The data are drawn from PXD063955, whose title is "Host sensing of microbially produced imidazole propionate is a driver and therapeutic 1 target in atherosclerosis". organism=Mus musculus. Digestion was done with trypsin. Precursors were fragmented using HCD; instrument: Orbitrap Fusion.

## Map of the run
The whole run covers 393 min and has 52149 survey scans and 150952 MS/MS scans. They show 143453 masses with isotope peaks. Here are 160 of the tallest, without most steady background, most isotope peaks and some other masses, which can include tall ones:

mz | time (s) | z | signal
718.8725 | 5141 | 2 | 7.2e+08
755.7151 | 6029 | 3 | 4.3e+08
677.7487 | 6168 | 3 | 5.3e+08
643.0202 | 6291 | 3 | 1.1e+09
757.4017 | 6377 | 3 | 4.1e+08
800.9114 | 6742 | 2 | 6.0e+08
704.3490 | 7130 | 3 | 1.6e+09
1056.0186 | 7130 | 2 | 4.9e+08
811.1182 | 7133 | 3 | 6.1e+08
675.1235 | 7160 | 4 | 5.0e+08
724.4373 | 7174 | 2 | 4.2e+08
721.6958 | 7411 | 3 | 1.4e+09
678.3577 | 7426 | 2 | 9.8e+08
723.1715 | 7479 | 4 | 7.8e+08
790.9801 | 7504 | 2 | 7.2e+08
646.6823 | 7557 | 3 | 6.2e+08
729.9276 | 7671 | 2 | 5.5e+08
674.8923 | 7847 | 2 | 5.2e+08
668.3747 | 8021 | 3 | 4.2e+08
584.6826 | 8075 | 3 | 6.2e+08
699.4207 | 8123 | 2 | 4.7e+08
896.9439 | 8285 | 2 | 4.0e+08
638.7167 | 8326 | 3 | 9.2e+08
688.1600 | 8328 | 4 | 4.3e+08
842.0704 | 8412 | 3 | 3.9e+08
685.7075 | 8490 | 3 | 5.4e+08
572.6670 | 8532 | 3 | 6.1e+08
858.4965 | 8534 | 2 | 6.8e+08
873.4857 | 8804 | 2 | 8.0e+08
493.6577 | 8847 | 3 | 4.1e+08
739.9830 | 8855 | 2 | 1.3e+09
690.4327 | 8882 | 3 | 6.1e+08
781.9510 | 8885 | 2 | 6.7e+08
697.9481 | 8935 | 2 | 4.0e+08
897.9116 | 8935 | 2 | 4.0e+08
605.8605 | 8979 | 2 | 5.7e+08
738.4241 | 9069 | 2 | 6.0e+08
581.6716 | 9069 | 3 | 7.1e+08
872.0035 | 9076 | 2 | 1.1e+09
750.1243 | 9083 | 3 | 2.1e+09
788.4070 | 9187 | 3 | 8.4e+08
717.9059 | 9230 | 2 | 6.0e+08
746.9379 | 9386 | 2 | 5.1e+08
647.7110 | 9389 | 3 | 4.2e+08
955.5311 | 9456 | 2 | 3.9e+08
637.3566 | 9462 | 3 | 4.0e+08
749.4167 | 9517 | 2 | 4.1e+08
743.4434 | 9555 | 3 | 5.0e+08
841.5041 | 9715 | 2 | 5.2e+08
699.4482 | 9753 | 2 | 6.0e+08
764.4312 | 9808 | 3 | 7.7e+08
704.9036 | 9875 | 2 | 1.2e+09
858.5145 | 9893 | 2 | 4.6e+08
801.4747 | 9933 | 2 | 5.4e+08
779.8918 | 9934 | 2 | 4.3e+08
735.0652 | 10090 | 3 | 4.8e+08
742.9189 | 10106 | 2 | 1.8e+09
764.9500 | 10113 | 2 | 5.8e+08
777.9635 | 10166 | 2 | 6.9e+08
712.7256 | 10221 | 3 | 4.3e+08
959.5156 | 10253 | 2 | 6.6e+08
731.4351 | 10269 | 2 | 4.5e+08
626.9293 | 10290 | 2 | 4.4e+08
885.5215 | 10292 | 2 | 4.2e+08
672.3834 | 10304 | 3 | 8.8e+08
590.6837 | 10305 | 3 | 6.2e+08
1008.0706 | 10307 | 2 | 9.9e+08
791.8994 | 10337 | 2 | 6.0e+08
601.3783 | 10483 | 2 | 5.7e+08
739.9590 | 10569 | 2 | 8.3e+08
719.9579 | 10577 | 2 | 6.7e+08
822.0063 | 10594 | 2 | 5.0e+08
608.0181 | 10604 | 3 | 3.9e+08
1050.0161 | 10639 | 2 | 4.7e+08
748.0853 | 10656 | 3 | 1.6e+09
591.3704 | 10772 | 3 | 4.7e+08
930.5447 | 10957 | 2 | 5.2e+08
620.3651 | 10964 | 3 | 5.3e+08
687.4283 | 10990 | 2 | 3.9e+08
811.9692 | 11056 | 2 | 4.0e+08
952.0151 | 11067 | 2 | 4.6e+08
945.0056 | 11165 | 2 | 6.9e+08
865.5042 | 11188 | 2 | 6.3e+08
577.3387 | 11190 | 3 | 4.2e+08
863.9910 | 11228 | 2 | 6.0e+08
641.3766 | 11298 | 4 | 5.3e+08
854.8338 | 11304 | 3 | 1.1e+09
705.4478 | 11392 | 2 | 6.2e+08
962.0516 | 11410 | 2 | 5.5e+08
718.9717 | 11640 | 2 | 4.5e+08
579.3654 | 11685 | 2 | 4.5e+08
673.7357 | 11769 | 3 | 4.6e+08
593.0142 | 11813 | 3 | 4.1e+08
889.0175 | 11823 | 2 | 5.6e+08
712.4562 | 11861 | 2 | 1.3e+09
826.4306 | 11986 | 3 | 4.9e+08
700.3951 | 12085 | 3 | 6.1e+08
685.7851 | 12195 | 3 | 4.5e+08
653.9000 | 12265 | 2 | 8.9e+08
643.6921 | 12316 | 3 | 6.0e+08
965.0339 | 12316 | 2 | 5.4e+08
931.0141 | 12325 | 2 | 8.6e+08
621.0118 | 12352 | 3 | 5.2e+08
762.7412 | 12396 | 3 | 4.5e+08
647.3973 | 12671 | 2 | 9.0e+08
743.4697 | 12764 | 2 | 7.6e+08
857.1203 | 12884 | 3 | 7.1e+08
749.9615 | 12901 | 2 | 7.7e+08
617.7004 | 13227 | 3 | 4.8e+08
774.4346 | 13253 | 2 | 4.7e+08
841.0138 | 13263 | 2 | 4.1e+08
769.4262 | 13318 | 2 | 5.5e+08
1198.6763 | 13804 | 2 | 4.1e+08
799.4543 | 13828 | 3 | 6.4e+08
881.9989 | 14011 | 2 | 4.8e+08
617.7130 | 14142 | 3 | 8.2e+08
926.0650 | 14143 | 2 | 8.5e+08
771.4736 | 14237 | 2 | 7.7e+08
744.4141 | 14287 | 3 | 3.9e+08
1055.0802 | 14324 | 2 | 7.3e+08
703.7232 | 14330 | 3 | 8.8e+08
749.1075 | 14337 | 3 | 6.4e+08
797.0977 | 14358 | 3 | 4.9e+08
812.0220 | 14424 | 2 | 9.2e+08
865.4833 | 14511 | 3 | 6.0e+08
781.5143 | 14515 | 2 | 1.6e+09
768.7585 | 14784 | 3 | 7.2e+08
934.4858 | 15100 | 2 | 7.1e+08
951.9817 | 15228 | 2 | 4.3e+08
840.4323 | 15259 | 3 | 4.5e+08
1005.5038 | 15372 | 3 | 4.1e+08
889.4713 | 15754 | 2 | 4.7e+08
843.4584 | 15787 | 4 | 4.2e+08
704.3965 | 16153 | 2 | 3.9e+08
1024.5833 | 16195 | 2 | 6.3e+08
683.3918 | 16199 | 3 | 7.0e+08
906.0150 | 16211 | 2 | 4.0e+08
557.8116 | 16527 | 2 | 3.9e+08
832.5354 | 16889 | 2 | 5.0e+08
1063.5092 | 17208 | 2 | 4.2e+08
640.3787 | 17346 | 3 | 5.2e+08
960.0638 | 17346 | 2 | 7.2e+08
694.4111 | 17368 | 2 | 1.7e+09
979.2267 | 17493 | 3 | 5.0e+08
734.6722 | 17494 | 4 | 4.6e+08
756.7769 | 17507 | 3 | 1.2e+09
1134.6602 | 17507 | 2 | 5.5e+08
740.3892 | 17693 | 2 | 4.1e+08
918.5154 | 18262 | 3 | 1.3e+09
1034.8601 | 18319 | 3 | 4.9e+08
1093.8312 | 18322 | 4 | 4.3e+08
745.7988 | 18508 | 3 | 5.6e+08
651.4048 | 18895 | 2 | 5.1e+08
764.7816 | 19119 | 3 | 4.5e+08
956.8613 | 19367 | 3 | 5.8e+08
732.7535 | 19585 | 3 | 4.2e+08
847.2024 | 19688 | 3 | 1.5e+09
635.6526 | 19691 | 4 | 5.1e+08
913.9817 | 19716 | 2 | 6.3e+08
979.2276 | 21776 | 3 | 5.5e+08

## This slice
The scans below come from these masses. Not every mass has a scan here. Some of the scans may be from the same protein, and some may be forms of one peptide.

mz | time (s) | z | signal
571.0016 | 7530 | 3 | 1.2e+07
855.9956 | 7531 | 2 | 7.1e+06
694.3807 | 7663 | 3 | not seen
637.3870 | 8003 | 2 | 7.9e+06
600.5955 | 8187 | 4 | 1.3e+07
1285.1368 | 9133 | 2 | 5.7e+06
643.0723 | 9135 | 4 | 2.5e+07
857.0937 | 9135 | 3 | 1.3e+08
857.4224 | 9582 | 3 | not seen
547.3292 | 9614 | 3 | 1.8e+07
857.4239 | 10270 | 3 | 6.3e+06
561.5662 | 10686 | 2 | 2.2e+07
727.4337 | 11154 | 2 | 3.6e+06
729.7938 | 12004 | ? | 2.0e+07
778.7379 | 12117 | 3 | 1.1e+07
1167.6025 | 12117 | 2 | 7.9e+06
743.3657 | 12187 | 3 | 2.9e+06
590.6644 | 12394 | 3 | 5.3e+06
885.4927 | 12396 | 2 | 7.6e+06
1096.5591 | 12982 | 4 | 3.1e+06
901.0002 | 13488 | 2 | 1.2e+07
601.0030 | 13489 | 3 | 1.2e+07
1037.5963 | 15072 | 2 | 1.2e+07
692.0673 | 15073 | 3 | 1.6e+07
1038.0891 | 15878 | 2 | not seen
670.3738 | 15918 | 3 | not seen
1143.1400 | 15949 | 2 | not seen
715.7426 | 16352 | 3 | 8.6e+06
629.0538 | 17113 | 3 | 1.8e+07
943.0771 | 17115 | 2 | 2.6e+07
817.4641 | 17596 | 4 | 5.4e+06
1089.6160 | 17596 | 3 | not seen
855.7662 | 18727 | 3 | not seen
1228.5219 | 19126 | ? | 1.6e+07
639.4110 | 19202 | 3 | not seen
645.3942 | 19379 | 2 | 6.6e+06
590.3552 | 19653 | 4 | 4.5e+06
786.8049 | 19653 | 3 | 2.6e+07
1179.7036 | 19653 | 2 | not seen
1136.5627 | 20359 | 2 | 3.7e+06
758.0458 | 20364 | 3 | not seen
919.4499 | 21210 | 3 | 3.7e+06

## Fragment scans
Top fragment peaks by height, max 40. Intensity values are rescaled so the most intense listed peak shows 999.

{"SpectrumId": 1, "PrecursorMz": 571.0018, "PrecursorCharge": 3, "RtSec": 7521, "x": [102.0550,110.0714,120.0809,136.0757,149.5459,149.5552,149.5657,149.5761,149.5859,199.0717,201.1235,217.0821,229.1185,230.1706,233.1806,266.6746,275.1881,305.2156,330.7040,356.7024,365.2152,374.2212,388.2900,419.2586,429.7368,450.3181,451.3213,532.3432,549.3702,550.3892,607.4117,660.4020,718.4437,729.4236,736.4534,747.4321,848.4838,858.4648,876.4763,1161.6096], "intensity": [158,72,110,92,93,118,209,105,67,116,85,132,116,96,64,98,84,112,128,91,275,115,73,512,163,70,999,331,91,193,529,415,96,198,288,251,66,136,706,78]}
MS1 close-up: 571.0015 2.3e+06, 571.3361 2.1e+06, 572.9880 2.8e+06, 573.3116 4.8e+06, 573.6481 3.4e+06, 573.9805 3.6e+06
Candidate: [TMTpro]-NLQSEVEGVK[TMTpro]
How sure: 99%
Peak assignments: 451.32 y1, 876.48 b5, 607.41 y3, 419.26 b1, 660.40 b3, 532.34 b2, 736.45 y4, 747.43 b4, 729.42 b4-H2O, 550.39 y2, 102.06 imm E, 858.46 b5-H2O, 217.08 int SE, 199.07 int SE-H2O, 229.12 int EV, 305.22 cleaved tag, 718.44 y4-H2O, 201.12 int EV-CO, 1161.61 b8, 848.48 a5

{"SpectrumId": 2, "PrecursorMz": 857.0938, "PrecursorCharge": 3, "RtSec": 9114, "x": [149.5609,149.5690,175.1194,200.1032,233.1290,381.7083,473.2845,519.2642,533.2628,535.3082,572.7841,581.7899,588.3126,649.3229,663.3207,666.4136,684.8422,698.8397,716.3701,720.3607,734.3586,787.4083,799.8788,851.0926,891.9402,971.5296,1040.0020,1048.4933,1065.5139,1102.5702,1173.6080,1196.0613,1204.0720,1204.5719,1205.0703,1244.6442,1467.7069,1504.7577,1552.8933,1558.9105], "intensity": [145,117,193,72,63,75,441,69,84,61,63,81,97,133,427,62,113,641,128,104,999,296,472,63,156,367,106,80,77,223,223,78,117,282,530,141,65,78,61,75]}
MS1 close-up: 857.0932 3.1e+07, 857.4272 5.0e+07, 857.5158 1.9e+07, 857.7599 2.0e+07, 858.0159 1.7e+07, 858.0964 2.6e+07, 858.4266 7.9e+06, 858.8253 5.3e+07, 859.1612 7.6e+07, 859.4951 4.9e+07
Candidate: [TMTpro]-ADRDESSPYAAMLAAQDVAQR
How sure: 99%
Peak assignments: 734.36 b11++, 698.84 b10++, 799.88 b12++, 473.28 y4, 663.32 b9++, 971.53 y9, 787.41 y7, 1102.57 y10, 1173.61 y11, 175.12 y1, 891.94 b14++, 1244.64 y12, 716.37 y6, 1040.00 y19++, 588.31 y5, 533.26 b7++, 581.79 b8++, 1048.49 b7-NH3, 1504.76 y14, 1065.51 b7, 381.71 b4++, 200.10 int AQ, 1467.71 b11, 572.78 b8-H2O++, 851.09 precursor-H2O+++

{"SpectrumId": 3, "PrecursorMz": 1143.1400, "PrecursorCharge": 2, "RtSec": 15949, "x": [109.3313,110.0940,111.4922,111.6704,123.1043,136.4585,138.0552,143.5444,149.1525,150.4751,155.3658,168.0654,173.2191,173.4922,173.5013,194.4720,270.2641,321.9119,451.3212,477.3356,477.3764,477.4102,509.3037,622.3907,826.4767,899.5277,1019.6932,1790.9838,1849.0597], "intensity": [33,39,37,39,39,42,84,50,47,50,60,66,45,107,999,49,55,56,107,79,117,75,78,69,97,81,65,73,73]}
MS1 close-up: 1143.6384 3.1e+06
Candidate: not identified

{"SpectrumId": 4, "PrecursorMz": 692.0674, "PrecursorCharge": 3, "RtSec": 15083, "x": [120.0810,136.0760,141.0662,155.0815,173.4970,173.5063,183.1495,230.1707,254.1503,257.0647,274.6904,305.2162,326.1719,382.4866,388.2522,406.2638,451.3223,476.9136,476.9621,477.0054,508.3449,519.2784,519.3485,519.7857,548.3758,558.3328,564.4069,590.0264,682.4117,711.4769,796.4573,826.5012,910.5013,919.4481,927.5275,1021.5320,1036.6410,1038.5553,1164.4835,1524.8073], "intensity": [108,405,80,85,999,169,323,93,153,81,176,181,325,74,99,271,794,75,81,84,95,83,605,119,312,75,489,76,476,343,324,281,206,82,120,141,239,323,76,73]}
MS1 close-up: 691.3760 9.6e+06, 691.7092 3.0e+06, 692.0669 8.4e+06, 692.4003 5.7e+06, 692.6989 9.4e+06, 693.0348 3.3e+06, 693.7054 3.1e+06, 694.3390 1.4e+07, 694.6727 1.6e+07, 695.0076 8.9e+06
Candidate: [TMTpro]-TLYNNQPIDFLK[TMTpro]
How sure: 99%
Peak assignments: 451.32 y1, 519.35 b2, 564.41 y2, 682.41 b3, 136.08 imm Y, 711.48 y3, 326.17 int PID, 796.46 b4, 1038.56 b6, 826.50 y4, 406.26 b1, 1036.64 y6, 910.50 b5, 305.22 cleaved tag, 1021.53 b6-NH3, 120.08 imm F

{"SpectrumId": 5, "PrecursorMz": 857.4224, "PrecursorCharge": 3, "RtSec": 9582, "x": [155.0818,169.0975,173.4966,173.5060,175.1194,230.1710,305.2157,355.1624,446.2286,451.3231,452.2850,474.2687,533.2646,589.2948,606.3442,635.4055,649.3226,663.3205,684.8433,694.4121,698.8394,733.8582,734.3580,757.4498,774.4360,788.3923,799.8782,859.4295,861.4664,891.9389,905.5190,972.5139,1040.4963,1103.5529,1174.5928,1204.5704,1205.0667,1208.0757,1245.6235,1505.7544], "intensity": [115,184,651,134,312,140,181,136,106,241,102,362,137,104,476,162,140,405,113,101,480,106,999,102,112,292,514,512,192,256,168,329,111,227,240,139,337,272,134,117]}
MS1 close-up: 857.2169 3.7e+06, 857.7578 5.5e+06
Against scan 2, the neutral mass is about 0.99 Da heavier. The peaks in common include scan 2's b7++, b9++, b10++, b11++, b12++, b14++ and y1. Shifted by that mass: that scan's y4 to 474.27, y5 to 589.29, y7 to 788.39, y9 to 972.51, y10 to 1103.55.
Candidate: [TMTpro]-ADRDESSPYAAMLAAQDVAQ[Deamidated]R
How sure: 95%
Peak assignments: 734.36 b11++, 799.88 b12++, 859.43 y8, 698.84 b10++, 663.32 b9++, 474.27 y4, 972.51 y9, 175.12 y1, 788.39 y7, 891.94 b14++, 1174.59 y11, 1103.55 y10, 305.22 cleaved tag, 533.26 b7++, 1245.62 y12, 1505.75 y14, 1040.50 y19++, 446.23 b5++, 589.29 y5

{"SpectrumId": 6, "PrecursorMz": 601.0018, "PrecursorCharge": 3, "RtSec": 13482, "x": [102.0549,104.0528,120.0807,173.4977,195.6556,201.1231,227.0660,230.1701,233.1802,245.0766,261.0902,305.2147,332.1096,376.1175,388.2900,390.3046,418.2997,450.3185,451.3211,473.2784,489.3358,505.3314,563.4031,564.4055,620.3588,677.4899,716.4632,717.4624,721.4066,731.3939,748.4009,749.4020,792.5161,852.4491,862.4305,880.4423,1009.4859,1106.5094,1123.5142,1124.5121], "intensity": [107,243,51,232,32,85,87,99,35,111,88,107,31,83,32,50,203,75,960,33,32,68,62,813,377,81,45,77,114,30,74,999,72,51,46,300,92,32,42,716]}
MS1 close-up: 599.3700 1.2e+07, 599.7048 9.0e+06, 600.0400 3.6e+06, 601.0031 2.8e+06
Candidate: [TMTpro]-ISDEMEDIIK[TMTpro]
How sure: 99%
Peak assignments: 749.40 b4, 451.32 y1, 564.41 y2, 1124.51 b7, 620.36 b3, 880.44 b5, 104.05 imm M, 418.30 b1, 721.41 a4, 245.08 int DE, 305.21 cleaved tag, 102.05 imm E, 1009.49 b6, 261.09 int EM, 227.07 int DE-H2O, 376.12 int DEM, 677.49 y3, 792.52 y4, 505.33 b2, 852.45 a5, 390.30 a1, 862.43 b5-H2O, 1106.51 b7-H2O, 332.11 int SDE, 731.39 b4-H2O

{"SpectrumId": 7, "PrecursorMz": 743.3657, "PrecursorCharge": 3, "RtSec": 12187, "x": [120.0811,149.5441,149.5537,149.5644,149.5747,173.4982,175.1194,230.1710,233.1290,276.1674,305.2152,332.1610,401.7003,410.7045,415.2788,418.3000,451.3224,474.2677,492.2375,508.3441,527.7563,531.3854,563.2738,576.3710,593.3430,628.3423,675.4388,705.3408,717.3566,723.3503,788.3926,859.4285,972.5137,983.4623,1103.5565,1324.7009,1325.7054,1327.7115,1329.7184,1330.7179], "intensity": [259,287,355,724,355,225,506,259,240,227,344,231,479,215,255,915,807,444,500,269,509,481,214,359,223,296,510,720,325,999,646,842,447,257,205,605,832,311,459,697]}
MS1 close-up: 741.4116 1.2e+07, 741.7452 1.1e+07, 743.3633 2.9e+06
Against scan 5, this peptide measures about 342.17 Da lighter. The peaks in common include that scan's y1, y4, y7, y8, y9 and y10.
Candidate: [TMTpro]-DESSPYAAMLAAQDVAQ[Deamidated]R
How sure: 95%
Peak assignments: 723.35 b4, 859.43 y8, 705.34 b4-H2O, 788.39 y7, 175.12 y1, 972.51 y9, 474.27 y4, 305.22 cleaved tag, 717.36 y6, 983.46 b6, 332.16 int PYA, 1103.56 y10

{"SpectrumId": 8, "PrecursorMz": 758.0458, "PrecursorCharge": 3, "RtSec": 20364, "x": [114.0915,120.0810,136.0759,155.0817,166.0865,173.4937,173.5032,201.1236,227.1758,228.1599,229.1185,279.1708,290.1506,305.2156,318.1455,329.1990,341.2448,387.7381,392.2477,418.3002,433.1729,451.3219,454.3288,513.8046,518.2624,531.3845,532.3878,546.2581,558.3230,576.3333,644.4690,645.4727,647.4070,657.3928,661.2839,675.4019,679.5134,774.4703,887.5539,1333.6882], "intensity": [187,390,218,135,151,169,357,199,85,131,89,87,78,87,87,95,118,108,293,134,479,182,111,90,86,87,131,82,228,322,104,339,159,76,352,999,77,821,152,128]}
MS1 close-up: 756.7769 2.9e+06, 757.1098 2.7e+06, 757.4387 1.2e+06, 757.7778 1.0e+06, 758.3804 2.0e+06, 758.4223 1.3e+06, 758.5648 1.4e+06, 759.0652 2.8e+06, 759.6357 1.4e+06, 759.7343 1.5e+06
Candidate: [TMTpro]-SPSVVISDDEPGYDLDLF
How sure: 90%
Peak assignments: 675.40 b4, 774.47 b5, 433.17 int PGYD, 120.08 imm F, 661.28 int PGYDLD, 576.33 b3, 392.25 b1, 558.32 b3-H2O, 136.08 imm Y, 201.12 int IS, 647.41 a4, 887.55 b6, 166.09 y1, 155.08 int PG, 1333.69 b10, 229.12 int DL, 318.15 int PGY, 305.22 cleaved tag, 279.17 y2, 546.26 int PGYDL, 657.39 b4-H2O

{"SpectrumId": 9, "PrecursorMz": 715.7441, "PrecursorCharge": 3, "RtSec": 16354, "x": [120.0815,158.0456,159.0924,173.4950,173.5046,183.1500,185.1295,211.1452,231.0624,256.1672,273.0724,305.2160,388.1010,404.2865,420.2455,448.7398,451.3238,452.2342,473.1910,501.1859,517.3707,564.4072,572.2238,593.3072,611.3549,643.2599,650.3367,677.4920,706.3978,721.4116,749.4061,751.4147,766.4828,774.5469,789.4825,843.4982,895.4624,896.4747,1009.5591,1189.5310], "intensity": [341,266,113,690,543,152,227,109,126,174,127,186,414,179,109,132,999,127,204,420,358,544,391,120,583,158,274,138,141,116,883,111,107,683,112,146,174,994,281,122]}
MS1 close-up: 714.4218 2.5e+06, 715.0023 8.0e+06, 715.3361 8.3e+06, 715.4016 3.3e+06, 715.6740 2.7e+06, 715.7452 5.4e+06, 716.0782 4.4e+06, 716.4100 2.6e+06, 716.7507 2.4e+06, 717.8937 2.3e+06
Candidate: [TMTpro]-DTEVFIC[Carbamidomethyl]TTPLLK[TMTpro]
How sure: 99%
Peak assignments: 451.32 y1, 896.47 b5, 749.41 b4, 774.55 y4, 564.41 y2, 120.08 imm F, 1009.56 b6, 650.34 b3, 305.22 cleaved tag, 183.15 int PL-CO, 677.49 y3, 721.41 a4, 420.25 b1, 211.15 int PL

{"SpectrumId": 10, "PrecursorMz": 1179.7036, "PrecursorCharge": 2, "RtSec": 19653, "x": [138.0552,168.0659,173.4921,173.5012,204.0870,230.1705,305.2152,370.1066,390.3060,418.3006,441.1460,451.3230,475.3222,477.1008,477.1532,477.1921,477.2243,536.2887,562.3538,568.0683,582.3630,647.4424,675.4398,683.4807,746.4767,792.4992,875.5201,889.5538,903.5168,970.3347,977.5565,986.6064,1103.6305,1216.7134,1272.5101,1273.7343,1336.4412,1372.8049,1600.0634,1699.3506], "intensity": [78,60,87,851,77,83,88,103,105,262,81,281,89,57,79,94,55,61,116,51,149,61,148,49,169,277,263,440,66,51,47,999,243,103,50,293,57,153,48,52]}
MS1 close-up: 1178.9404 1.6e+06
Candidate: [TMTpro]-LGSIAEIDLGVPPPIMK[TMTpro]
How sure: 99%
Peak assignments: 986.61 y6, 889.55 y5, 1273.73 b10, 451.32 y1, 792.50 y4, 875.52 b6, 418.30 b1, 1103.63 b8, 746.48 b5, 1372.80 b11, 582.36 y2, 675.44 b4, 562.35 b3, 390.31 a1, 1216.71 b9, 475.32 b2, 305.22 cleaved tag, 647.44 a4, 536.29 int PPPIM

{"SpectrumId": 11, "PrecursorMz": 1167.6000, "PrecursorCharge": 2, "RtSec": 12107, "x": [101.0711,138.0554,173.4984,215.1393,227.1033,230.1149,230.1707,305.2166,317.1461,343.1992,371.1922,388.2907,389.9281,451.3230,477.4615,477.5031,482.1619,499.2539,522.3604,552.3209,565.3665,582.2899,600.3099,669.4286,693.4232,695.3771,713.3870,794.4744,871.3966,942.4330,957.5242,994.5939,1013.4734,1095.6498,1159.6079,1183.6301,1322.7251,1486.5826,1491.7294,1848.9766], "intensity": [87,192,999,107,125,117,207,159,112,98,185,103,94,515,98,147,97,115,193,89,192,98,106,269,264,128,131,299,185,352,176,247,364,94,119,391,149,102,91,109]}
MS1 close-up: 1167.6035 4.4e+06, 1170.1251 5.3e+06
Candidate: [TMTpro]-YC[Carbamidomethyl]NEAAPETPLDFAK[TMTpro]
How sure: 99%
Peak assignments: 451.32 y1, 1013.47 b6, 942.43 b5, 669.43 y3, 994.59 y6, 522.36 y2, 871.40 b4, 305.22 cleaved tag, 600.31 a2, 1095.65 y7

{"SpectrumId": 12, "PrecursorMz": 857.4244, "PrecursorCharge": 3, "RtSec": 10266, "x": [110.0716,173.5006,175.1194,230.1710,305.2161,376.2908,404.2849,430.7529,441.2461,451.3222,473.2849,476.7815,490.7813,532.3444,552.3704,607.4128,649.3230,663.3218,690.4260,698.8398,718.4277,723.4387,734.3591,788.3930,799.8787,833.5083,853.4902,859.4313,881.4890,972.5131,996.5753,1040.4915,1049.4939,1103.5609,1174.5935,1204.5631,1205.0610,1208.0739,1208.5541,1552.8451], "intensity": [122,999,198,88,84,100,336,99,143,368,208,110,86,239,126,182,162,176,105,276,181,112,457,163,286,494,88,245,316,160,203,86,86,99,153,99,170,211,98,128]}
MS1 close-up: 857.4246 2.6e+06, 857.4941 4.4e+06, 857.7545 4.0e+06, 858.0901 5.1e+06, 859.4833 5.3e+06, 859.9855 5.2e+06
The same precursor as scan 5, but 11 min later. A modification may sit on another residue here, which would move the fragments between the two sites. Recurring here: that scan's b12++, y1, y7, y8, y9, y10, y11 and y19++.
Candidate: [TMTpro]-ADRDESSPYAAMLAAQ[Deamidated]DVAQR
How sure: 85%
Peak assignments: 734.36 b11++, 799.88 b12++, 698.84 b10++, 859.43 y8, 473.28 y4, 175.12 y1, 663.32 b9++, 788.39 y7, 972.51 y9, 1174.59 y11, 1103.56 y10, 1040.49 y19++, 1049.49 b17++, 305.22 cleaved tag

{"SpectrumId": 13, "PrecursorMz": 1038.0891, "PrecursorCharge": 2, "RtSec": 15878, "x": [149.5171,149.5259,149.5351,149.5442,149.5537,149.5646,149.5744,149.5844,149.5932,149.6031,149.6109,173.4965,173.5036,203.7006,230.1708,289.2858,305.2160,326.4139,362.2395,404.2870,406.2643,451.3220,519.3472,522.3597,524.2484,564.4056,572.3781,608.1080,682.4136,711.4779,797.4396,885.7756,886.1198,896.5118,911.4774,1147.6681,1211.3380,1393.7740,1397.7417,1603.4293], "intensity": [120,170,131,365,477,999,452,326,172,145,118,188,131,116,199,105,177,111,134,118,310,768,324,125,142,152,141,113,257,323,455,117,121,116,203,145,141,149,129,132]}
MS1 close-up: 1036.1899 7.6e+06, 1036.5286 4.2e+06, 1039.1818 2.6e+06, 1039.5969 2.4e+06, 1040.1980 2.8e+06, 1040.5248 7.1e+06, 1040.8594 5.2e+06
Relative to scan 4, this peptide measures about 0.98 Da heavier. Shared peaks include scan 4's b1, b2, b3, y1, y2 and y3. Shifted by that mass: that scan's b4 to 797.44, b5 to 911.48.
Candidate: [TMTpro]-TLYN[Deamidated]NQPIDFLK[TMTpro]
How sure: 98%
Peak assignments: 451.32 y1, 797.44 b4, 519.35 b2, 711.48 y3, 406.26 b1, 682.41 b3, 911.48 b5, 305.22 cleaved tag, 564.41 y2, 1393.77 y9, 1147.67 y7-NH3

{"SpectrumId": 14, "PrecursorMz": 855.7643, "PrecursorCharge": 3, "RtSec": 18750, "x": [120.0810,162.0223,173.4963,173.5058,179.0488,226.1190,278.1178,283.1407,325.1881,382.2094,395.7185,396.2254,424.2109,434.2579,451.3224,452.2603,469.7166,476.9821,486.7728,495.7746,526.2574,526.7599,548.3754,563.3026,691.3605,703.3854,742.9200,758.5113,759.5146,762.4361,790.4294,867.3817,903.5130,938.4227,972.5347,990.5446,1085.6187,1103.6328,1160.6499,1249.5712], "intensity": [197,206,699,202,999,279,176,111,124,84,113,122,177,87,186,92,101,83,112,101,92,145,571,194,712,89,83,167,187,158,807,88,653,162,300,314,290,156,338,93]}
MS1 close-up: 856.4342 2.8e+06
Candidate: [TMTpro]-EEQVISLGPQVAEGENVFGVC[Carbamidomethyl]
How sure: 99%
Peak assignments: 179.05 y1, 790.43 b4, 691.36 b3, 903.51 b5, 1160.65 b8, 990.54 b6, 972.53 b6-H2O, 1085.62 b7-H2O, 226.12 int PQ, 120.08 imm F, 563.30 b2, 278.12 y2, 762.44 a4, 1103.63 b7, 325.19 int PQV, 396.23 int LGPQ, 283.14 int GPQ, 434.26 b1, 382.21 int GPQV

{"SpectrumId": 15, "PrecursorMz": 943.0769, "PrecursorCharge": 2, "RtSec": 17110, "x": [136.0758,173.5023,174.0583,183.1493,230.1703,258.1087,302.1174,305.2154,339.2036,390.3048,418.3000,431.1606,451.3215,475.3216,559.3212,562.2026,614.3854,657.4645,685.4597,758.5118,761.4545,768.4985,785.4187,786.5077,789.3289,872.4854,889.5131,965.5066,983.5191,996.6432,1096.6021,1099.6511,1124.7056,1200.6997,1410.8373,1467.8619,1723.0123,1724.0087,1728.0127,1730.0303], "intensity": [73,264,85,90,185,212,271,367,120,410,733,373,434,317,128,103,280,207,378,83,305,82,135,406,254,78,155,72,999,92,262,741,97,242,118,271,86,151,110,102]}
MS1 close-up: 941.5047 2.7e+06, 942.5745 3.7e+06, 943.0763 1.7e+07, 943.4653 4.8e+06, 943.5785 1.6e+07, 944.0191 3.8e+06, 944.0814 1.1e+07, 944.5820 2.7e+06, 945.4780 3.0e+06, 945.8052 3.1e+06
Candidate: [TMTpro]-IGPITPLQFYK[TMTpro]
How sure: 99%
Peak assignments: 1099.65 y6, 418.30 b1, 451.32 y1, 390.30 a1, 786.51 b5, 685.46 b4, 305.22 cleaved tag, 475.32 b2, 761.45 y3, 614.39 y2, 1467.86 y10, 1200.70 y7, 657.46 a4, 889.51 y4, 339.20 int PLQ, 1410.84 y9, 1124.71 b8, 996.64 b7, 758.51 a5, 768.50 b5-H2O, 872.49 y4-NH3, 136.08 imm Y

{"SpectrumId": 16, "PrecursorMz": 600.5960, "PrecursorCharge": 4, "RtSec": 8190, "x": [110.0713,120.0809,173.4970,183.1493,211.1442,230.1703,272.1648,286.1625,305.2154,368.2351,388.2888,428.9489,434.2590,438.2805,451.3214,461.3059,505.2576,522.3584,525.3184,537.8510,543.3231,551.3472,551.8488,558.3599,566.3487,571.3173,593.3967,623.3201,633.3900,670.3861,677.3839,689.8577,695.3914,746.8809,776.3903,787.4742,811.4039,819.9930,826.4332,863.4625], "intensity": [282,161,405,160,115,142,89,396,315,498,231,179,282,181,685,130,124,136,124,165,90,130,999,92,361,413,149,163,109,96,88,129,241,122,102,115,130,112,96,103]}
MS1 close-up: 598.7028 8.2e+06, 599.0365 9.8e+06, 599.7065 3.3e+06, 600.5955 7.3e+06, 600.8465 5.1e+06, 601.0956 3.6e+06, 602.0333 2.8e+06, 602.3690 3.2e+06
Candidate: [TMTpro]-EHVK[TMTpro]PLFNMEDK[TMTpro]
How sure: 99%
Peak assignments: 551.85 b4++, 451.32 y1, 368.24 b4+++, 571.32 b2, 286.16 b2++, 566.35 y2, 305.22 cleaved tag, 110.07 imm H, 434.26 b1, 695.39 y3, 438.28 b6+++, 120.08 imm F, 183.15 int PL-CO, 525.32 b8+++, 787.47 b8++, 211.14 int PL, 670.39 b3, 826.43 y4, 543.32 a2, 677.38 y3-H2O

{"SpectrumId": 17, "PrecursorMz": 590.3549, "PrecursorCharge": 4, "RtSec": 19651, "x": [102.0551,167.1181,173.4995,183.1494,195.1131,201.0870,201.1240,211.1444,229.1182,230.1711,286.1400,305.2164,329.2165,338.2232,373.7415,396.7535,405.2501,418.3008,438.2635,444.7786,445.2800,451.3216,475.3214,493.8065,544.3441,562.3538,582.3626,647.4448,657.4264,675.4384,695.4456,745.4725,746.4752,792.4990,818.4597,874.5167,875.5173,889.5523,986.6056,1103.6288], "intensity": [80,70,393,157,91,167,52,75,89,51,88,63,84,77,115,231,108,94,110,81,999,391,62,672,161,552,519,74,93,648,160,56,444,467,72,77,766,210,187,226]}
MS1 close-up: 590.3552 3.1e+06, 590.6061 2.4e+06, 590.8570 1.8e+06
The same neutral mass as scan 10, in a different charge state and at about the same time. Shared peaks include that scan's b5, b6, b8, y1, y2, y4, y5 and y6.
Candidate: [TMTpro]-LGSIAEIDLGVPPPIMK[TMTpro]
How sure: 99%
Peak assignments: 445.28 y5++, 875.52 b6, 493.81 y6++, 675.44 b4, 562.35 b3, 582.36 y2, 792.50 y4, 746.48 b5, 451.32 y1, 396.75 y4++, 1103.63 b8, 889.55 y5, 986.61 y6, 201.09 int AE, 544.34 b3-H2O, 695.45 y3, 183.15 int PI-CO, 405.25 int PPPI, 418.30 b1, 657.43 b4-H2O, 195.11 int PP, 229.12 int ID, 286.14 int DLG, 102.06 imm E, 211.14 int PI, 647.44 a4, 167.12 int PP-CO, 305.22 cleaved tag, 475.32 b2, 201.12 int SI

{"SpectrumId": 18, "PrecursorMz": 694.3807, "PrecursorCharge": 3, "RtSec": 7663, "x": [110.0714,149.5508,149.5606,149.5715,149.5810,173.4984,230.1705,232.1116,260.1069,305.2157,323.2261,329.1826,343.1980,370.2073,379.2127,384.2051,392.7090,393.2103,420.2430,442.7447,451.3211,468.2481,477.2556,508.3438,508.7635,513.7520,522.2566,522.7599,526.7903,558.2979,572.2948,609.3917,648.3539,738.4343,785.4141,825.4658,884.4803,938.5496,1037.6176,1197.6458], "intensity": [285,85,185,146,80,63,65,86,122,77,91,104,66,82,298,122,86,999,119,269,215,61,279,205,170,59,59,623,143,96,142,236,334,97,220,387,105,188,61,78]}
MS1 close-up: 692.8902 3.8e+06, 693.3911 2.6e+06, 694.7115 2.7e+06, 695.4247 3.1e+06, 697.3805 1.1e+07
Candidate: [TMTpro]-DLN[Deamidated]HVC[Carbamidomethyl]VISETGK[TMTpro]
How sure: 98%
Peak assignments: 393.21 b4++, 522.76 b6++, 825.47 y5, 648.35 b3, 110.07 imm H, 442.74 b5++, 609.39 y3, 785.41 b4, 451.32 y1, 508.34 y2, 938.55 y6, 572.29 b7++, 384.21 b4-H2O++, 260.11 int VC[Carbamidomethyl], 420.24 b1, 884.48 b5, 738.43 y4, 232.11 int VC[Carbamidomethyl]-CO, 1197.65 y8, 305.22 cleaved tag, 1037.62 y7, 513.75 b6-H2O++

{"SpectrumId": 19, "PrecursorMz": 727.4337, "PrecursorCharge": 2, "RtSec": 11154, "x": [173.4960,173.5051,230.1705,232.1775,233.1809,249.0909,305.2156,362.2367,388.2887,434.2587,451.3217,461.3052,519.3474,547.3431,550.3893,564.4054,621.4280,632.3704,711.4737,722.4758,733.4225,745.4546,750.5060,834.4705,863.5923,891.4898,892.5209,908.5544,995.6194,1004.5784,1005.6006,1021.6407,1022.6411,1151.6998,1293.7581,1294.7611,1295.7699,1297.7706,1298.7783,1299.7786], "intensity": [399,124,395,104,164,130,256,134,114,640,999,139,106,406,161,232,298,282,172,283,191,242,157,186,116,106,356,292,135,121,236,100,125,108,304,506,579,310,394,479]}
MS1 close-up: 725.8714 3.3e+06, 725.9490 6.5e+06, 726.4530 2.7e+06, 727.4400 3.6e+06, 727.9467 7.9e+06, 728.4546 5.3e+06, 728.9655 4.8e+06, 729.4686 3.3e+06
Candidate: TM[Oxidation]QTLLSLVK[TMTpro]
How sure: 75%
Peak assignments: 451.32 y1, 305.22 cleaved tag, 550.39 y2, 750.51 y4, 249.09 b2, 863.59 y5

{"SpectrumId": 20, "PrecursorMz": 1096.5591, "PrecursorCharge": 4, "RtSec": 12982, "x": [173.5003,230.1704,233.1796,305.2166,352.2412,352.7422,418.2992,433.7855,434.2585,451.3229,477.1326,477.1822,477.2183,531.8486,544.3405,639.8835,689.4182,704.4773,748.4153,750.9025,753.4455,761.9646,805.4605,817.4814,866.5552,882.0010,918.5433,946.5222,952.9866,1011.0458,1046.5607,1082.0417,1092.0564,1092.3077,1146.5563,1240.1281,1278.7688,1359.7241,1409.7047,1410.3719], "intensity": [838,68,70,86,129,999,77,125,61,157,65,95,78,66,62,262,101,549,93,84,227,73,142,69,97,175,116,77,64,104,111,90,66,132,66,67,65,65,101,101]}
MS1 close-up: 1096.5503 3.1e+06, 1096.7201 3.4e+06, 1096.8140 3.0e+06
Candidate: [TMTpro]-EK[TMTpro]PVTDVQQEEEAEEELEDEEEVIEDPRK[TMTpro]
How sure: 99%
Peak assignments: 352.74 y3++, 704.48 y3, 639.88 b6++, 753.45 b8++, 882.00 b10++, 451.32 y1, 1092.31 precursor-NH3++++, 433.79 b2++, 1046.56 b13++, 1011.05 b12++, 689.42 b7++, 1409.70 b19-H2O++, 866.56 b2, 1082.04 y15++, 305.22 cleaved tag, 946.52 b11++, 817.48 b9++, 1240.13 b16++, 1146.56 y16++, 1092.06 precursor-H2O++++, 531.85 b4++, 1278.77 b6, 434.26 b1

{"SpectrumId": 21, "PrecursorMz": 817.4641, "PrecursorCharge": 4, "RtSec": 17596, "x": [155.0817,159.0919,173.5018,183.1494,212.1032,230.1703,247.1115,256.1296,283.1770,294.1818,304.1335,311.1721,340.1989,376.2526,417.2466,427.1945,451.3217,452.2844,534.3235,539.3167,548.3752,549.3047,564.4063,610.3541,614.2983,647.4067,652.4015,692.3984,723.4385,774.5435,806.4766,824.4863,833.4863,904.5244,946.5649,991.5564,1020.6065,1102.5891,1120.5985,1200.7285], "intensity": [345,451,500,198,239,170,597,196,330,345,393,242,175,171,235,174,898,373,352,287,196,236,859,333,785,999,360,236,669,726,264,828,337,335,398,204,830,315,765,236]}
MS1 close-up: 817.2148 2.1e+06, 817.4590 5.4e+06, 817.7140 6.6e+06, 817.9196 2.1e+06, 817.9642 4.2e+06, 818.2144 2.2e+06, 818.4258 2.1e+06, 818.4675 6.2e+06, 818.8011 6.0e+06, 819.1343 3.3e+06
Candidate: [TMTpro]-TQLWASEPGTPPVPTSLPSQNPILK[TMTpro]
How sure: 90%
Peak assignments: 647.41 b3, 451.32 y1, 564.41 y2, 1120.60 b7, 774.54 y4, 159.09 imm W, 946.56 y15++, 534.32 b2, 155.08 int PG, 294.18 int PPV, 833.49 b4, 904.52 b5, 1102.59 b7-H2O, 212.10 int NP, 549.30 int PGTPPV, 1200.73 y8, 991.56 b6, 256.13 int PGT, 427.19 int PSQN

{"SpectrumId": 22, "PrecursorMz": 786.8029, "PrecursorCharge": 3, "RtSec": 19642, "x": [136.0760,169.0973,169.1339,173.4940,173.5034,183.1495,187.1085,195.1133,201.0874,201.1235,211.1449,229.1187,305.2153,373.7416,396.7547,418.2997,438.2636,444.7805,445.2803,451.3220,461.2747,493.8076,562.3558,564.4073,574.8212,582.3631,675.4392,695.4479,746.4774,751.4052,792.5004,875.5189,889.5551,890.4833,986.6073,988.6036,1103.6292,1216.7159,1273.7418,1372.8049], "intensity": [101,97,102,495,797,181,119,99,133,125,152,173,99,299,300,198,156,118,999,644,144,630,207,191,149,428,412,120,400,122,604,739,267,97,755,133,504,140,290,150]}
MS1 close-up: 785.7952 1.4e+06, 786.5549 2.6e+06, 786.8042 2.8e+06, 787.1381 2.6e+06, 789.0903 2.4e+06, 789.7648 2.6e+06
Same neutral mass as scan 17, in a different charge state and at about the same time. The peaks in common include that scan's y2, y3, y4, y4++, y5, y5++, y6 and y6++.
Candidate: [TMTpro]-LGSIAEIDLGVPPPIMK[TMTpro]
How sure: 99%
Peak assignments: 445.28 y5++, 986.61 y6, 875.52 b6, 451.32 y1, 493.81 y6++, 792.50 y4, 1103.63 b8, 582.36 y2, 675.44 b4, 746.48 b5, 396.75 y4++, 1273.74 b10, 889.56 y5, 562.36 b3, 418.30 b1, 183.15 int PI-CO, 229.12 int ID, 211.14 int PI, 1372.80 b11, 1216.72 b9, 201.09 int AE, 988.60 b7, 201.12 int SI, 695.45 y3, 195.11 int PP, 305.22 cleaved tag

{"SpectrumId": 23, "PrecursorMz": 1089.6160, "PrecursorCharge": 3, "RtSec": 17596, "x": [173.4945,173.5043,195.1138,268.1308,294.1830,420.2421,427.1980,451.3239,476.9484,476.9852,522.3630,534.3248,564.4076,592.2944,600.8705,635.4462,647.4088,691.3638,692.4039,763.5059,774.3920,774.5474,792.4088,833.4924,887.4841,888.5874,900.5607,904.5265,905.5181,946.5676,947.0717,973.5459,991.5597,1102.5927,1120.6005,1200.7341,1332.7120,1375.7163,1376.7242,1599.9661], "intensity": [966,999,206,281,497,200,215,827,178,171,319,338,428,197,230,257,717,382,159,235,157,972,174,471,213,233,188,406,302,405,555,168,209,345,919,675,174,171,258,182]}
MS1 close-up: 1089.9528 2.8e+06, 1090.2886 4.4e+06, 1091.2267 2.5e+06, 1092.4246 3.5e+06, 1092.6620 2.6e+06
The same neutral mass as scan 21, in a different charge state and at about the same time. Shared peaks include that scan's b5, b6, b7, y1, y2, y4, y8 and y15++.
Candidate: [TMTpro]-TQLWASEPGTPPVPTSLPSQNPILK[TMTpro]
How sure: 99%
Peak assignments: 774.55 y4, 1120.60 b7, 451.32 y1, 647.41 b3, 1200.73 y8, 947.07 y15++ 13C, 294.18 int PPV, 833.49 b4, 564.41 y2, 904.53 b5, 946.57 y15++, 1102.59 b7-H2O, 534.32 b2, 1376.72 b10 13C, 888.59 y5, 600.87 y8++, 427.20 int PSQN, 991.56 b6, 195.11 int PP, 1375.72 b10, 973.55 b6-H2O
Further peaks fit a co-eluting peptide: [TMTpro]-DGDVTITNDGATILSMMDVDHQIAK[TMTpro], 3+, precursor 1090.23. Ions: 522.36 y2, 592.29 b3, 635.45 y3, 691.36 b4, 763.51 y4, 792.41 b5, 900.56 y5

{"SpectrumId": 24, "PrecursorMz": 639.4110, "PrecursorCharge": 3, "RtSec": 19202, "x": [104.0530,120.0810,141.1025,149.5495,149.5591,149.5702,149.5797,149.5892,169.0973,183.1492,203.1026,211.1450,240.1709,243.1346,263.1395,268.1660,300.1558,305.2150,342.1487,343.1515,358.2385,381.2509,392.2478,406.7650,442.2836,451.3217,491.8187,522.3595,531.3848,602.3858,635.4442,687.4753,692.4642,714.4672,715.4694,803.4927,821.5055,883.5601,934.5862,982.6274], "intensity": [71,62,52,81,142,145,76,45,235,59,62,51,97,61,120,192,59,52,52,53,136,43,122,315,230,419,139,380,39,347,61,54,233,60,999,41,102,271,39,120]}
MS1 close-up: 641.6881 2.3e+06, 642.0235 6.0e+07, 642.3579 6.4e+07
Candidate: [TMTpro]-SPLLPAVLEGLAK[TMTpro]
How sure: 99%
Peak assignments: 715.47 b4, 451.32 y1, 522.36 y2, 602.39 b3, 883.56 b6, 169.10 int PA, 692.46 y4, 268.17 int PAV, 392.25 b1, 982.63 b7, 821.51 y5, 243.13 int LE, 635.44 y3, 714.47 y11++, 183.15 int PL-CO, 300.16 int LEG, 687.48 a4, 305.22 cleaved tag, 141.10 int PA-CO, 211.15 int PL, 381.25 int LPAV, 803.49 y5-H2O, 934.59 y6

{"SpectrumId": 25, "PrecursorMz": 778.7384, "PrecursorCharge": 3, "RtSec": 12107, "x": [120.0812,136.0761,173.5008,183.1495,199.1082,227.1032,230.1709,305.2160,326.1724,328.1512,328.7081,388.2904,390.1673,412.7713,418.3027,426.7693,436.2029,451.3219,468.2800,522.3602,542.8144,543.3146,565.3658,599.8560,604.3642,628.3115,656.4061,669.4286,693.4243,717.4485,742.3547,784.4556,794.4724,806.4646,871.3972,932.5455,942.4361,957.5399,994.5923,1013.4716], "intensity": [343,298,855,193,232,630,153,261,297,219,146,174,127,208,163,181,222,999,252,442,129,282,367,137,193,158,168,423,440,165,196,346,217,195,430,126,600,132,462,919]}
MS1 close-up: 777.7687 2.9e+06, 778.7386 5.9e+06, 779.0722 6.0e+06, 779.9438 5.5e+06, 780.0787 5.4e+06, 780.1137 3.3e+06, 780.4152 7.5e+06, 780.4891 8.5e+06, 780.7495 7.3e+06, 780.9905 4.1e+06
The same neutral mass as scan 11, in a different charge state and at about the same time. Recurring here: that scan's b4, b5, b6, y1, y2, y3 and y6.
Candidate: [TMTpro]-YC[Carbamidomethyl]NEAAPETPLDFAK[TMTpro]
How sure: 99%
Peak assignments: 451.32 y1, 1013.47 b6, 227.10 int PE, 942.44 b5, 994.59 y6, 522.36 y2, 871.40 b4, 669.43 y3, 784.46 y4, 120.08 imm F, 136.08 imm Y, 326.17 int PLD, 305.22 cleaved tag, 468.28 b1, 199.11 int TP, 328.15 int PET, 742.35 b3, 628.31 b2

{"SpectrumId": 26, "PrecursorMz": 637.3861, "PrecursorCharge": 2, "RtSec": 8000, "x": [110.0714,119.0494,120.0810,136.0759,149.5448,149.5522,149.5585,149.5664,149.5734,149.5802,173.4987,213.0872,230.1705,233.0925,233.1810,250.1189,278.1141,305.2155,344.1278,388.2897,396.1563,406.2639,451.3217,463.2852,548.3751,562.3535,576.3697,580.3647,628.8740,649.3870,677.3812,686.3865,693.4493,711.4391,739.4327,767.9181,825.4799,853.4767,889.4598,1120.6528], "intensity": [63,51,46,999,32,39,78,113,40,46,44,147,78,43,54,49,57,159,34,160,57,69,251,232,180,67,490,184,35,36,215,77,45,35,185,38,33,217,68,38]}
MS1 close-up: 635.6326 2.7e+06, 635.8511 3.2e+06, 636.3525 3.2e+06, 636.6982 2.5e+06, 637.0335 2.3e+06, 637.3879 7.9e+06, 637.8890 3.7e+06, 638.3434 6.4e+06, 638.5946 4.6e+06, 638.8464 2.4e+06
Candidate: unknown

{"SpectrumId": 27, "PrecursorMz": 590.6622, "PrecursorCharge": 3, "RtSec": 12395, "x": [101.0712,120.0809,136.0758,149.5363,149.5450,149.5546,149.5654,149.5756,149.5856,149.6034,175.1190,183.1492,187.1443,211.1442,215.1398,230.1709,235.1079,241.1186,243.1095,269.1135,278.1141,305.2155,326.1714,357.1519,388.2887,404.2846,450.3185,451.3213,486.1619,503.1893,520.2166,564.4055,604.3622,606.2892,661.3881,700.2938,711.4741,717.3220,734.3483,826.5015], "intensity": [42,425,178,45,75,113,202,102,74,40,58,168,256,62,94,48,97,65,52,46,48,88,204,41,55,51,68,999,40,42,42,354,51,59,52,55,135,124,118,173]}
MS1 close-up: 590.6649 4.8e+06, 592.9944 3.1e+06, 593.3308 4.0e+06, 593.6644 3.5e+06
Against scan 4, the neutral mass is about 304.22 Da lighter. Shared peaks include scan 4's y1, y2, y3 and y4. Shifted by that mass: scan 4's b2 to 215.14, b5 to 606.29, b6 to 734.35.
Candidate: TLYNNQPIDFLK[TMTpro]
How sure: 99%
Peak assignments: 451.32 y1, 120.08 imm F, 564.41 y2, 187.14 a2, 326.17 int PID, 136.08 imm Y, 826.50 y4, 183.15 int PI-CO, 711.47 y3, 717.32 b6-NH3, 734.35 b6, 215.14 b2, 305.22 cleaved tag, 211.14 int PI, 606.29 b5, 243.11 int NQ, 278.11 int YN, 101.07 imm Q, 520.22 int YNNQ, 357.15 int NNQ

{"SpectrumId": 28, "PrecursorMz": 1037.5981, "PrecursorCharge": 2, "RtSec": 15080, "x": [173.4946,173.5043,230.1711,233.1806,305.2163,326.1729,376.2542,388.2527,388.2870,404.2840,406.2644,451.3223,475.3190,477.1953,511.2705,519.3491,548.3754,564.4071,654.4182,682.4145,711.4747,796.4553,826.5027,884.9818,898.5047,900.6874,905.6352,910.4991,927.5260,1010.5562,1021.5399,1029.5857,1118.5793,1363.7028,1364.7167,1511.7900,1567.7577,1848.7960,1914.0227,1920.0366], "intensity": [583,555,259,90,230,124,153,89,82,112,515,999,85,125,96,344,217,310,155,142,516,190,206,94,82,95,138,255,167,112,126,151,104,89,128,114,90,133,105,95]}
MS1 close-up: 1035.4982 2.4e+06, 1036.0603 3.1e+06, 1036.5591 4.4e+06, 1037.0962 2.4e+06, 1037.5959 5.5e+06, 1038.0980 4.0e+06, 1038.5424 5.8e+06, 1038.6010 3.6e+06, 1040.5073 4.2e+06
The same neutral mass as scan 4, in a different charge state and at about the same time. The peaks in common include scan 4's b2, b3, b4, b5, y1, y2, y3 and y4.
Candidate: [TMTpro]-TLYNNQPIDFLK[TMTpro]
How sure: 99%
Peak assignments: 451.32 y1, 711.47 y3, 406.26 b1, 519.35 b2, 564.41 y2, 910.50 b5, 305.22 cleaved tag, 826.50 y4, 796.46 b4, 654.42 a3, 682.41 b3, 1021.54 b6-NH3, 326.17 int PID, 1118.58 b7-NH3

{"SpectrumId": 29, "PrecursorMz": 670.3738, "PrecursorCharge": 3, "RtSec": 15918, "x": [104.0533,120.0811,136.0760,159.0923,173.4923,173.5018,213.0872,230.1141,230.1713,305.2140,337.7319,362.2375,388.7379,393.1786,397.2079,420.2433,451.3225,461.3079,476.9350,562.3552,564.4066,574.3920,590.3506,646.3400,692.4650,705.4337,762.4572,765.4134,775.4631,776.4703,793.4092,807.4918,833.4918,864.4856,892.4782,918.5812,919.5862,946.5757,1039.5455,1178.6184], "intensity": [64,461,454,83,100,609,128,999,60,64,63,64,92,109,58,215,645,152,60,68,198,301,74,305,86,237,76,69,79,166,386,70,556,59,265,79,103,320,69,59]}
Candidate: [TMTpro]-DPEFVFYDQLK[TMTpro]
How sure: 90%
Peak assignments: 451.32 y1, 120.08 imm F, 136.08 imm Y, 793.41 b4, 646.34 b3, 892.48 b5, 420.24 b1, 564.41 y2, 692.47 y3, 807.49 y4, 765.41 a4, 1039.55 b6, 305.21 cleaved tag, 864.49 a5

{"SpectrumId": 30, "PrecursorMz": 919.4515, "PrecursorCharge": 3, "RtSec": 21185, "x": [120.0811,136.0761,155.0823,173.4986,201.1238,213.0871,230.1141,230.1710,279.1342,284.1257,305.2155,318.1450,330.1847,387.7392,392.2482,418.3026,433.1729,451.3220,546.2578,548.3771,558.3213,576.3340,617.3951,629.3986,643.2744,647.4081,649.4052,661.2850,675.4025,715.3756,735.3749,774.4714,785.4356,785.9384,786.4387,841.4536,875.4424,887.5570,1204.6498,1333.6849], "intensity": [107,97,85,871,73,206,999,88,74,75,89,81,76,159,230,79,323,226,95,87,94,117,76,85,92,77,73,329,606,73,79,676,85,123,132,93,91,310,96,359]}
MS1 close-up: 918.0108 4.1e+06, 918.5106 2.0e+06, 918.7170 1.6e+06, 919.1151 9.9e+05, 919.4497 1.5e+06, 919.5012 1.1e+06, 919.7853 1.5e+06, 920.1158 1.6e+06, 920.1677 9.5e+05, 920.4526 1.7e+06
Against scan 8, the neutral mass is about 484.22 Da heavier. The peaks in common include that scan's b1, b3, b4, b5, b6 and b10.
Candidate: [TMTpro]-SPSVVISDDEPGYDLDLFC[Carbamidomethyl]IPN
How sure: 90%
Peak assignments: 230.11 y2, 774.47 b5, 675.40 b4, 1333.68 b10, 661.29 int PGYDLD, 433.17 int PGYD, 887.56 b6, 392.25 b1, 213.09 y2-NH3, 576.33 b3, 120.08 imm F, 136.08 imm Y, 1204.65 b9, 546.26 int PGYDL, 558.32 b3-H2O, 305.22 cleaved tag, 155.08 int PG, 318.15 int PGY, 647.41 a4, 284.13 int EPG, 201.12 int IS

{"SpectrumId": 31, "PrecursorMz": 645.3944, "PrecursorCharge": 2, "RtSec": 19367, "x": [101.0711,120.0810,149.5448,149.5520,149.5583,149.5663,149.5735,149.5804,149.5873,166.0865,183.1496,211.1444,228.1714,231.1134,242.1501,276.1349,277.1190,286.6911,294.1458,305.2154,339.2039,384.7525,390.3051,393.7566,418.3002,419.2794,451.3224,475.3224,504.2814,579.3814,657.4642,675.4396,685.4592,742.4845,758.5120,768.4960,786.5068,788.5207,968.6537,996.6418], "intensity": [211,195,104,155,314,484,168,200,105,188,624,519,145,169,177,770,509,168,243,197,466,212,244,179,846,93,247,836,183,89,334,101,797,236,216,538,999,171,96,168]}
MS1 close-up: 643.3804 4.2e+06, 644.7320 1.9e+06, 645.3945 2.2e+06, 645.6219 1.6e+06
Compared with scan 15, the neutral mass is about 595.37 Da lighter. Shared peaks include that scan's b1, b2, b4, b5 and b7. Moved by the same mass: that scan's y3 to 166.09 (y1 here), y4 to 294.15 (y2 here), y6 to 504.28 (y4 here).
Candidate: [TMTpro]-IGPITPLQF
How sure: 99%
Peak assignments: 786.51 b5, 418.30 b1, 475.32 b2, 685.46 b4, 276.13 y2-H2O, 183.15 int PI-CO, 768.50 b5-H2O, 211.14 int PI, 277.12 y2-NH3, 339.20 int PLQ, 657.46 a4, 390.31 a1, 294.15 y2, 758.51 a5, 101.07 imm Q, 305.22 cleaved tag, 120.08 imm F, 166.09 y1, 504.28 y4, 242.15 int LQ, 996.64 b7, 968.65 a7

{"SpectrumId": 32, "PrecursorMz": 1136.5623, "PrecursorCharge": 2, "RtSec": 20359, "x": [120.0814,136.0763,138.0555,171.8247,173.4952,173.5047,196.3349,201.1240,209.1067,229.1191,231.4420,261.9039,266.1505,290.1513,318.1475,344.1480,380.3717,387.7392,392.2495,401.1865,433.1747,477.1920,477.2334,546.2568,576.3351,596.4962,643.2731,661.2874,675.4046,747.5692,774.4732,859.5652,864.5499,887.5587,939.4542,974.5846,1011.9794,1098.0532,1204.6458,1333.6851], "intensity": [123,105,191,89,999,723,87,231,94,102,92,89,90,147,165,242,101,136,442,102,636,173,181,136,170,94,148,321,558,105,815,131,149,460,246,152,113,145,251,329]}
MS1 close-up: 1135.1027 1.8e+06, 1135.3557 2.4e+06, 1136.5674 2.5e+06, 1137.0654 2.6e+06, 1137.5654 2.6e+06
Same neutral mass as scan 8, in a different charge state and at about the same time. The peaks in common include that scan's b1, b3, b4, b5, b6 and b10.
Candidate: [TMTpro]-SPSVVISDDEPGYDLDLF
How sure: 90%
Peak assignments: 774.47 b5, 433.17 int PGYD, 675.40 b4, 887.56 b6, 392.25 b1, 1333.69 b10, 661.29 int PGYDLD, 1204.65 b9, 939.45 y8, 344.15 int DLD, 576.34 b3, 318.15 int PGY, 974.58 b7, 546.26 int PGYDL, 859.57 a6, 120.08 imm F, 136.08 imm Y

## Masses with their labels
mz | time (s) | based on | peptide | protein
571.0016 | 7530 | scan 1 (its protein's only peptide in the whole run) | [TMTpro]-NLQSEVEGVK[TMTpro] | Vamp8 (rests on one peptide)
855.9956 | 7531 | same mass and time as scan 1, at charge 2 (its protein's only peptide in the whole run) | [TMTpro]-NLQSEVEGVK[TMTpro] | Vamp8 (rests on one peptide)
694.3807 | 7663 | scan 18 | [TMTpro]-DLN[Deamidated]HVC[Carbamidomethyl]VISETGK[TMTpro] | Hprt1
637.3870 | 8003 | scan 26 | no label | -
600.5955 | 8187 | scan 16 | [TMTpro]-EHVK[TMTpro]PLFNMEDK[TMTpro] | Blmh
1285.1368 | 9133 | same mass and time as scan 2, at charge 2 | [TMTpro]-ADRDESSPYAAMLAAQDVAQR | Rps14
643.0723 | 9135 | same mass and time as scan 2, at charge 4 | [TMTpro]-ADRDESSPYAAMLAAQDVAQR | Rps14
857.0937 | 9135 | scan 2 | [TMTpro]-ADRDESSPYAAMLAAQDVAQR | Rps14
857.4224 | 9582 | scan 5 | [TMTpro]-ADRDESSPYAAMLAAQDVAQ[Deamidated]R | Rps14
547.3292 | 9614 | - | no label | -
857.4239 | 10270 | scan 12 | [TMTpro]-ADRDESSPYAAMLAAQ[Deamidated]DVAQR | Rps14
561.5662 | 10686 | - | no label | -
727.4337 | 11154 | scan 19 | TM[Oxidation]QTLLSLVK[TMTpro] (uncertain) | Hprt1, if the peptide is right
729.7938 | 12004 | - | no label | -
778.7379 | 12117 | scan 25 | [TMTpro]-YC[Carbamidomethyl]NEAAPETPLDFAK[TMTpro] | Noc3l
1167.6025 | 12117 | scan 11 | [TMTpro]-YC[Carbamidomethyl]NEAAPETPLDFAK[TMTpro] | Noc3l
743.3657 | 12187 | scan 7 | [TMTpro]-DESSPYAAMLAAQDVAQ[Deamidated]R | Rps14
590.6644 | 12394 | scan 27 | TLYNNQPIDFLK[TMTpro] | Blmh
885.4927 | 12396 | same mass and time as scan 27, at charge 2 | TLYNNQPIDFLK[TMTpro] | Blmh
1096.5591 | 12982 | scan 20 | [TMTpro]-EK[TMTpro]PVTDVQQEEEAEEELEDEEEVIEDPRK[TMTpro] | Noc3l
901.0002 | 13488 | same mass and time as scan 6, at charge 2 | [TMTpro]-ISDEMEDIIK[TMTpro] | Ggct
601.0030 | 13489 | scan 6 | [TMTpro]-ISDEMEDIIK[TMTpro] | Ggct
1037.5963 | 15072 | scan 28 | [TMTpro]-TLYNNQPIDFLK[TMTpro] | Blmh
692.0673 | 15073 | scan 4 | [TMTpro]-TLYNNQPIDFLK[TMTpro] | Blmh
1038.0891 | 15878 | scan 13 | [TMTpro]-TLYN[Deamidated]NQPIDFLK[TMTpro] | Blmh
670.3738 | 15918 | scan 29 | [TMTpro]-DPEFVFYDQLK[TMTpro] | Ncln
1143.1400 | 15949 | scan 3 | no label | -
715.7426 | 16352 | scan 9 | [TMTpro]-DTEVFIC[Carbamidomethyl]TTPLLK[TMTpro] | Nt5c
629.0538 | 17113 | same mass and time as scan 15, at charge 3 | [TMTpro]-IGPITPLQFYK[TMTpro] | Blmh
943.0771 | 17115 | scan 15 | [TMTpro]-IGPITPLQFYK[TMTpro] | Blmh
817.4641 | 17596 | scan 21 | [TMTpro]-TQLWASEPGTPPVPTSLPSQNPILK[TMTpro] | Srrt
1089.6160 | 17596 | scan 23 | [TMTpro]-TQLWASEPGTPPVPTSLPSQNPILK[TMTpro] | Srrt
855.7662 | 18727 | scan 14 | [TMTpro]-EEQVISLGPQVAEGENVFGVC[Carbamidomethyl] | Rps14
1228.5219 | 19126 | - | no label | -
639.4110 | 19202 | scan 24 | [TMTpro]-SPLLPAVLEGLAK[TMTpro] | Noc3l
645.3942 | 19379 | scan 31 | [TMTpro]-IGPITPLQF | Blmh
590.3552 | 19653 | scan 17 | [TMTpro]-LGSIAEIDLGVPPPIMK[TMTpro] | Srrt
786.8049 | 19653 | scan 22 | [TMTpro]-LGSIAEIDLGVPPPIMK[TMTpro] | Srrt
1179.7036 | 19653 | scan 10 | [TMTpro]-LGSIAEIDLGVPPPIMK[TMTpro] | Srrt
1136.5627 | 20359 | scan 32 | [TMTpro]-SPSVVISDDEPGYDLDLF | Hprt1
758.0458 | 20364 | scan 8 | [TMTpro]-SPSVVISDDEPGYDLDLF | Hprt1
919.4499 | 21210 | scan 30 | [TMTpro]-SPSVVISDDEPGYDLDLFC[Carbamidomethyl]IPN | Hprt1

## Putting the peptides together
- Scans 2, 5, 7, 12 and 14: 3 peptides of Small ribosomal subunit protein uS11 (Rps14, P62264). These scans cover residues 11-31 and 64-84 of its 151 residues.
- Scans 4, 13, 15, 16, 27, 28 and 31: 4 peptides of Bleomycin hydrolase (Blmh, Q8R016). These scans cover residues 245-267 and 298-309 of its 455 residues.
- Scans 8, 18, 30 and 32: 3 peptides of Hypoxanthine-guanine phosphoribosyltransferase (Hprt1, P00493). These scans cover residues 5-26 and 201-213 of its 218 residues. Scan 19 may belong here too.
- Scans 10, 17, 21, 22 and 23: 2 peptides of Serrate RNA effector molecule homolog (Srrt, Q99MR6). These scans cover residues 134-150 and 534-558 of its 875 residues.
- Scans 11, 20, 24 and 25: 3 peptides of Nucleolar complex protein 3 homolog (Noc3l, Q8VI84). These scans cover residues 167-195, 511-523 and 778-792 of its 807 residues.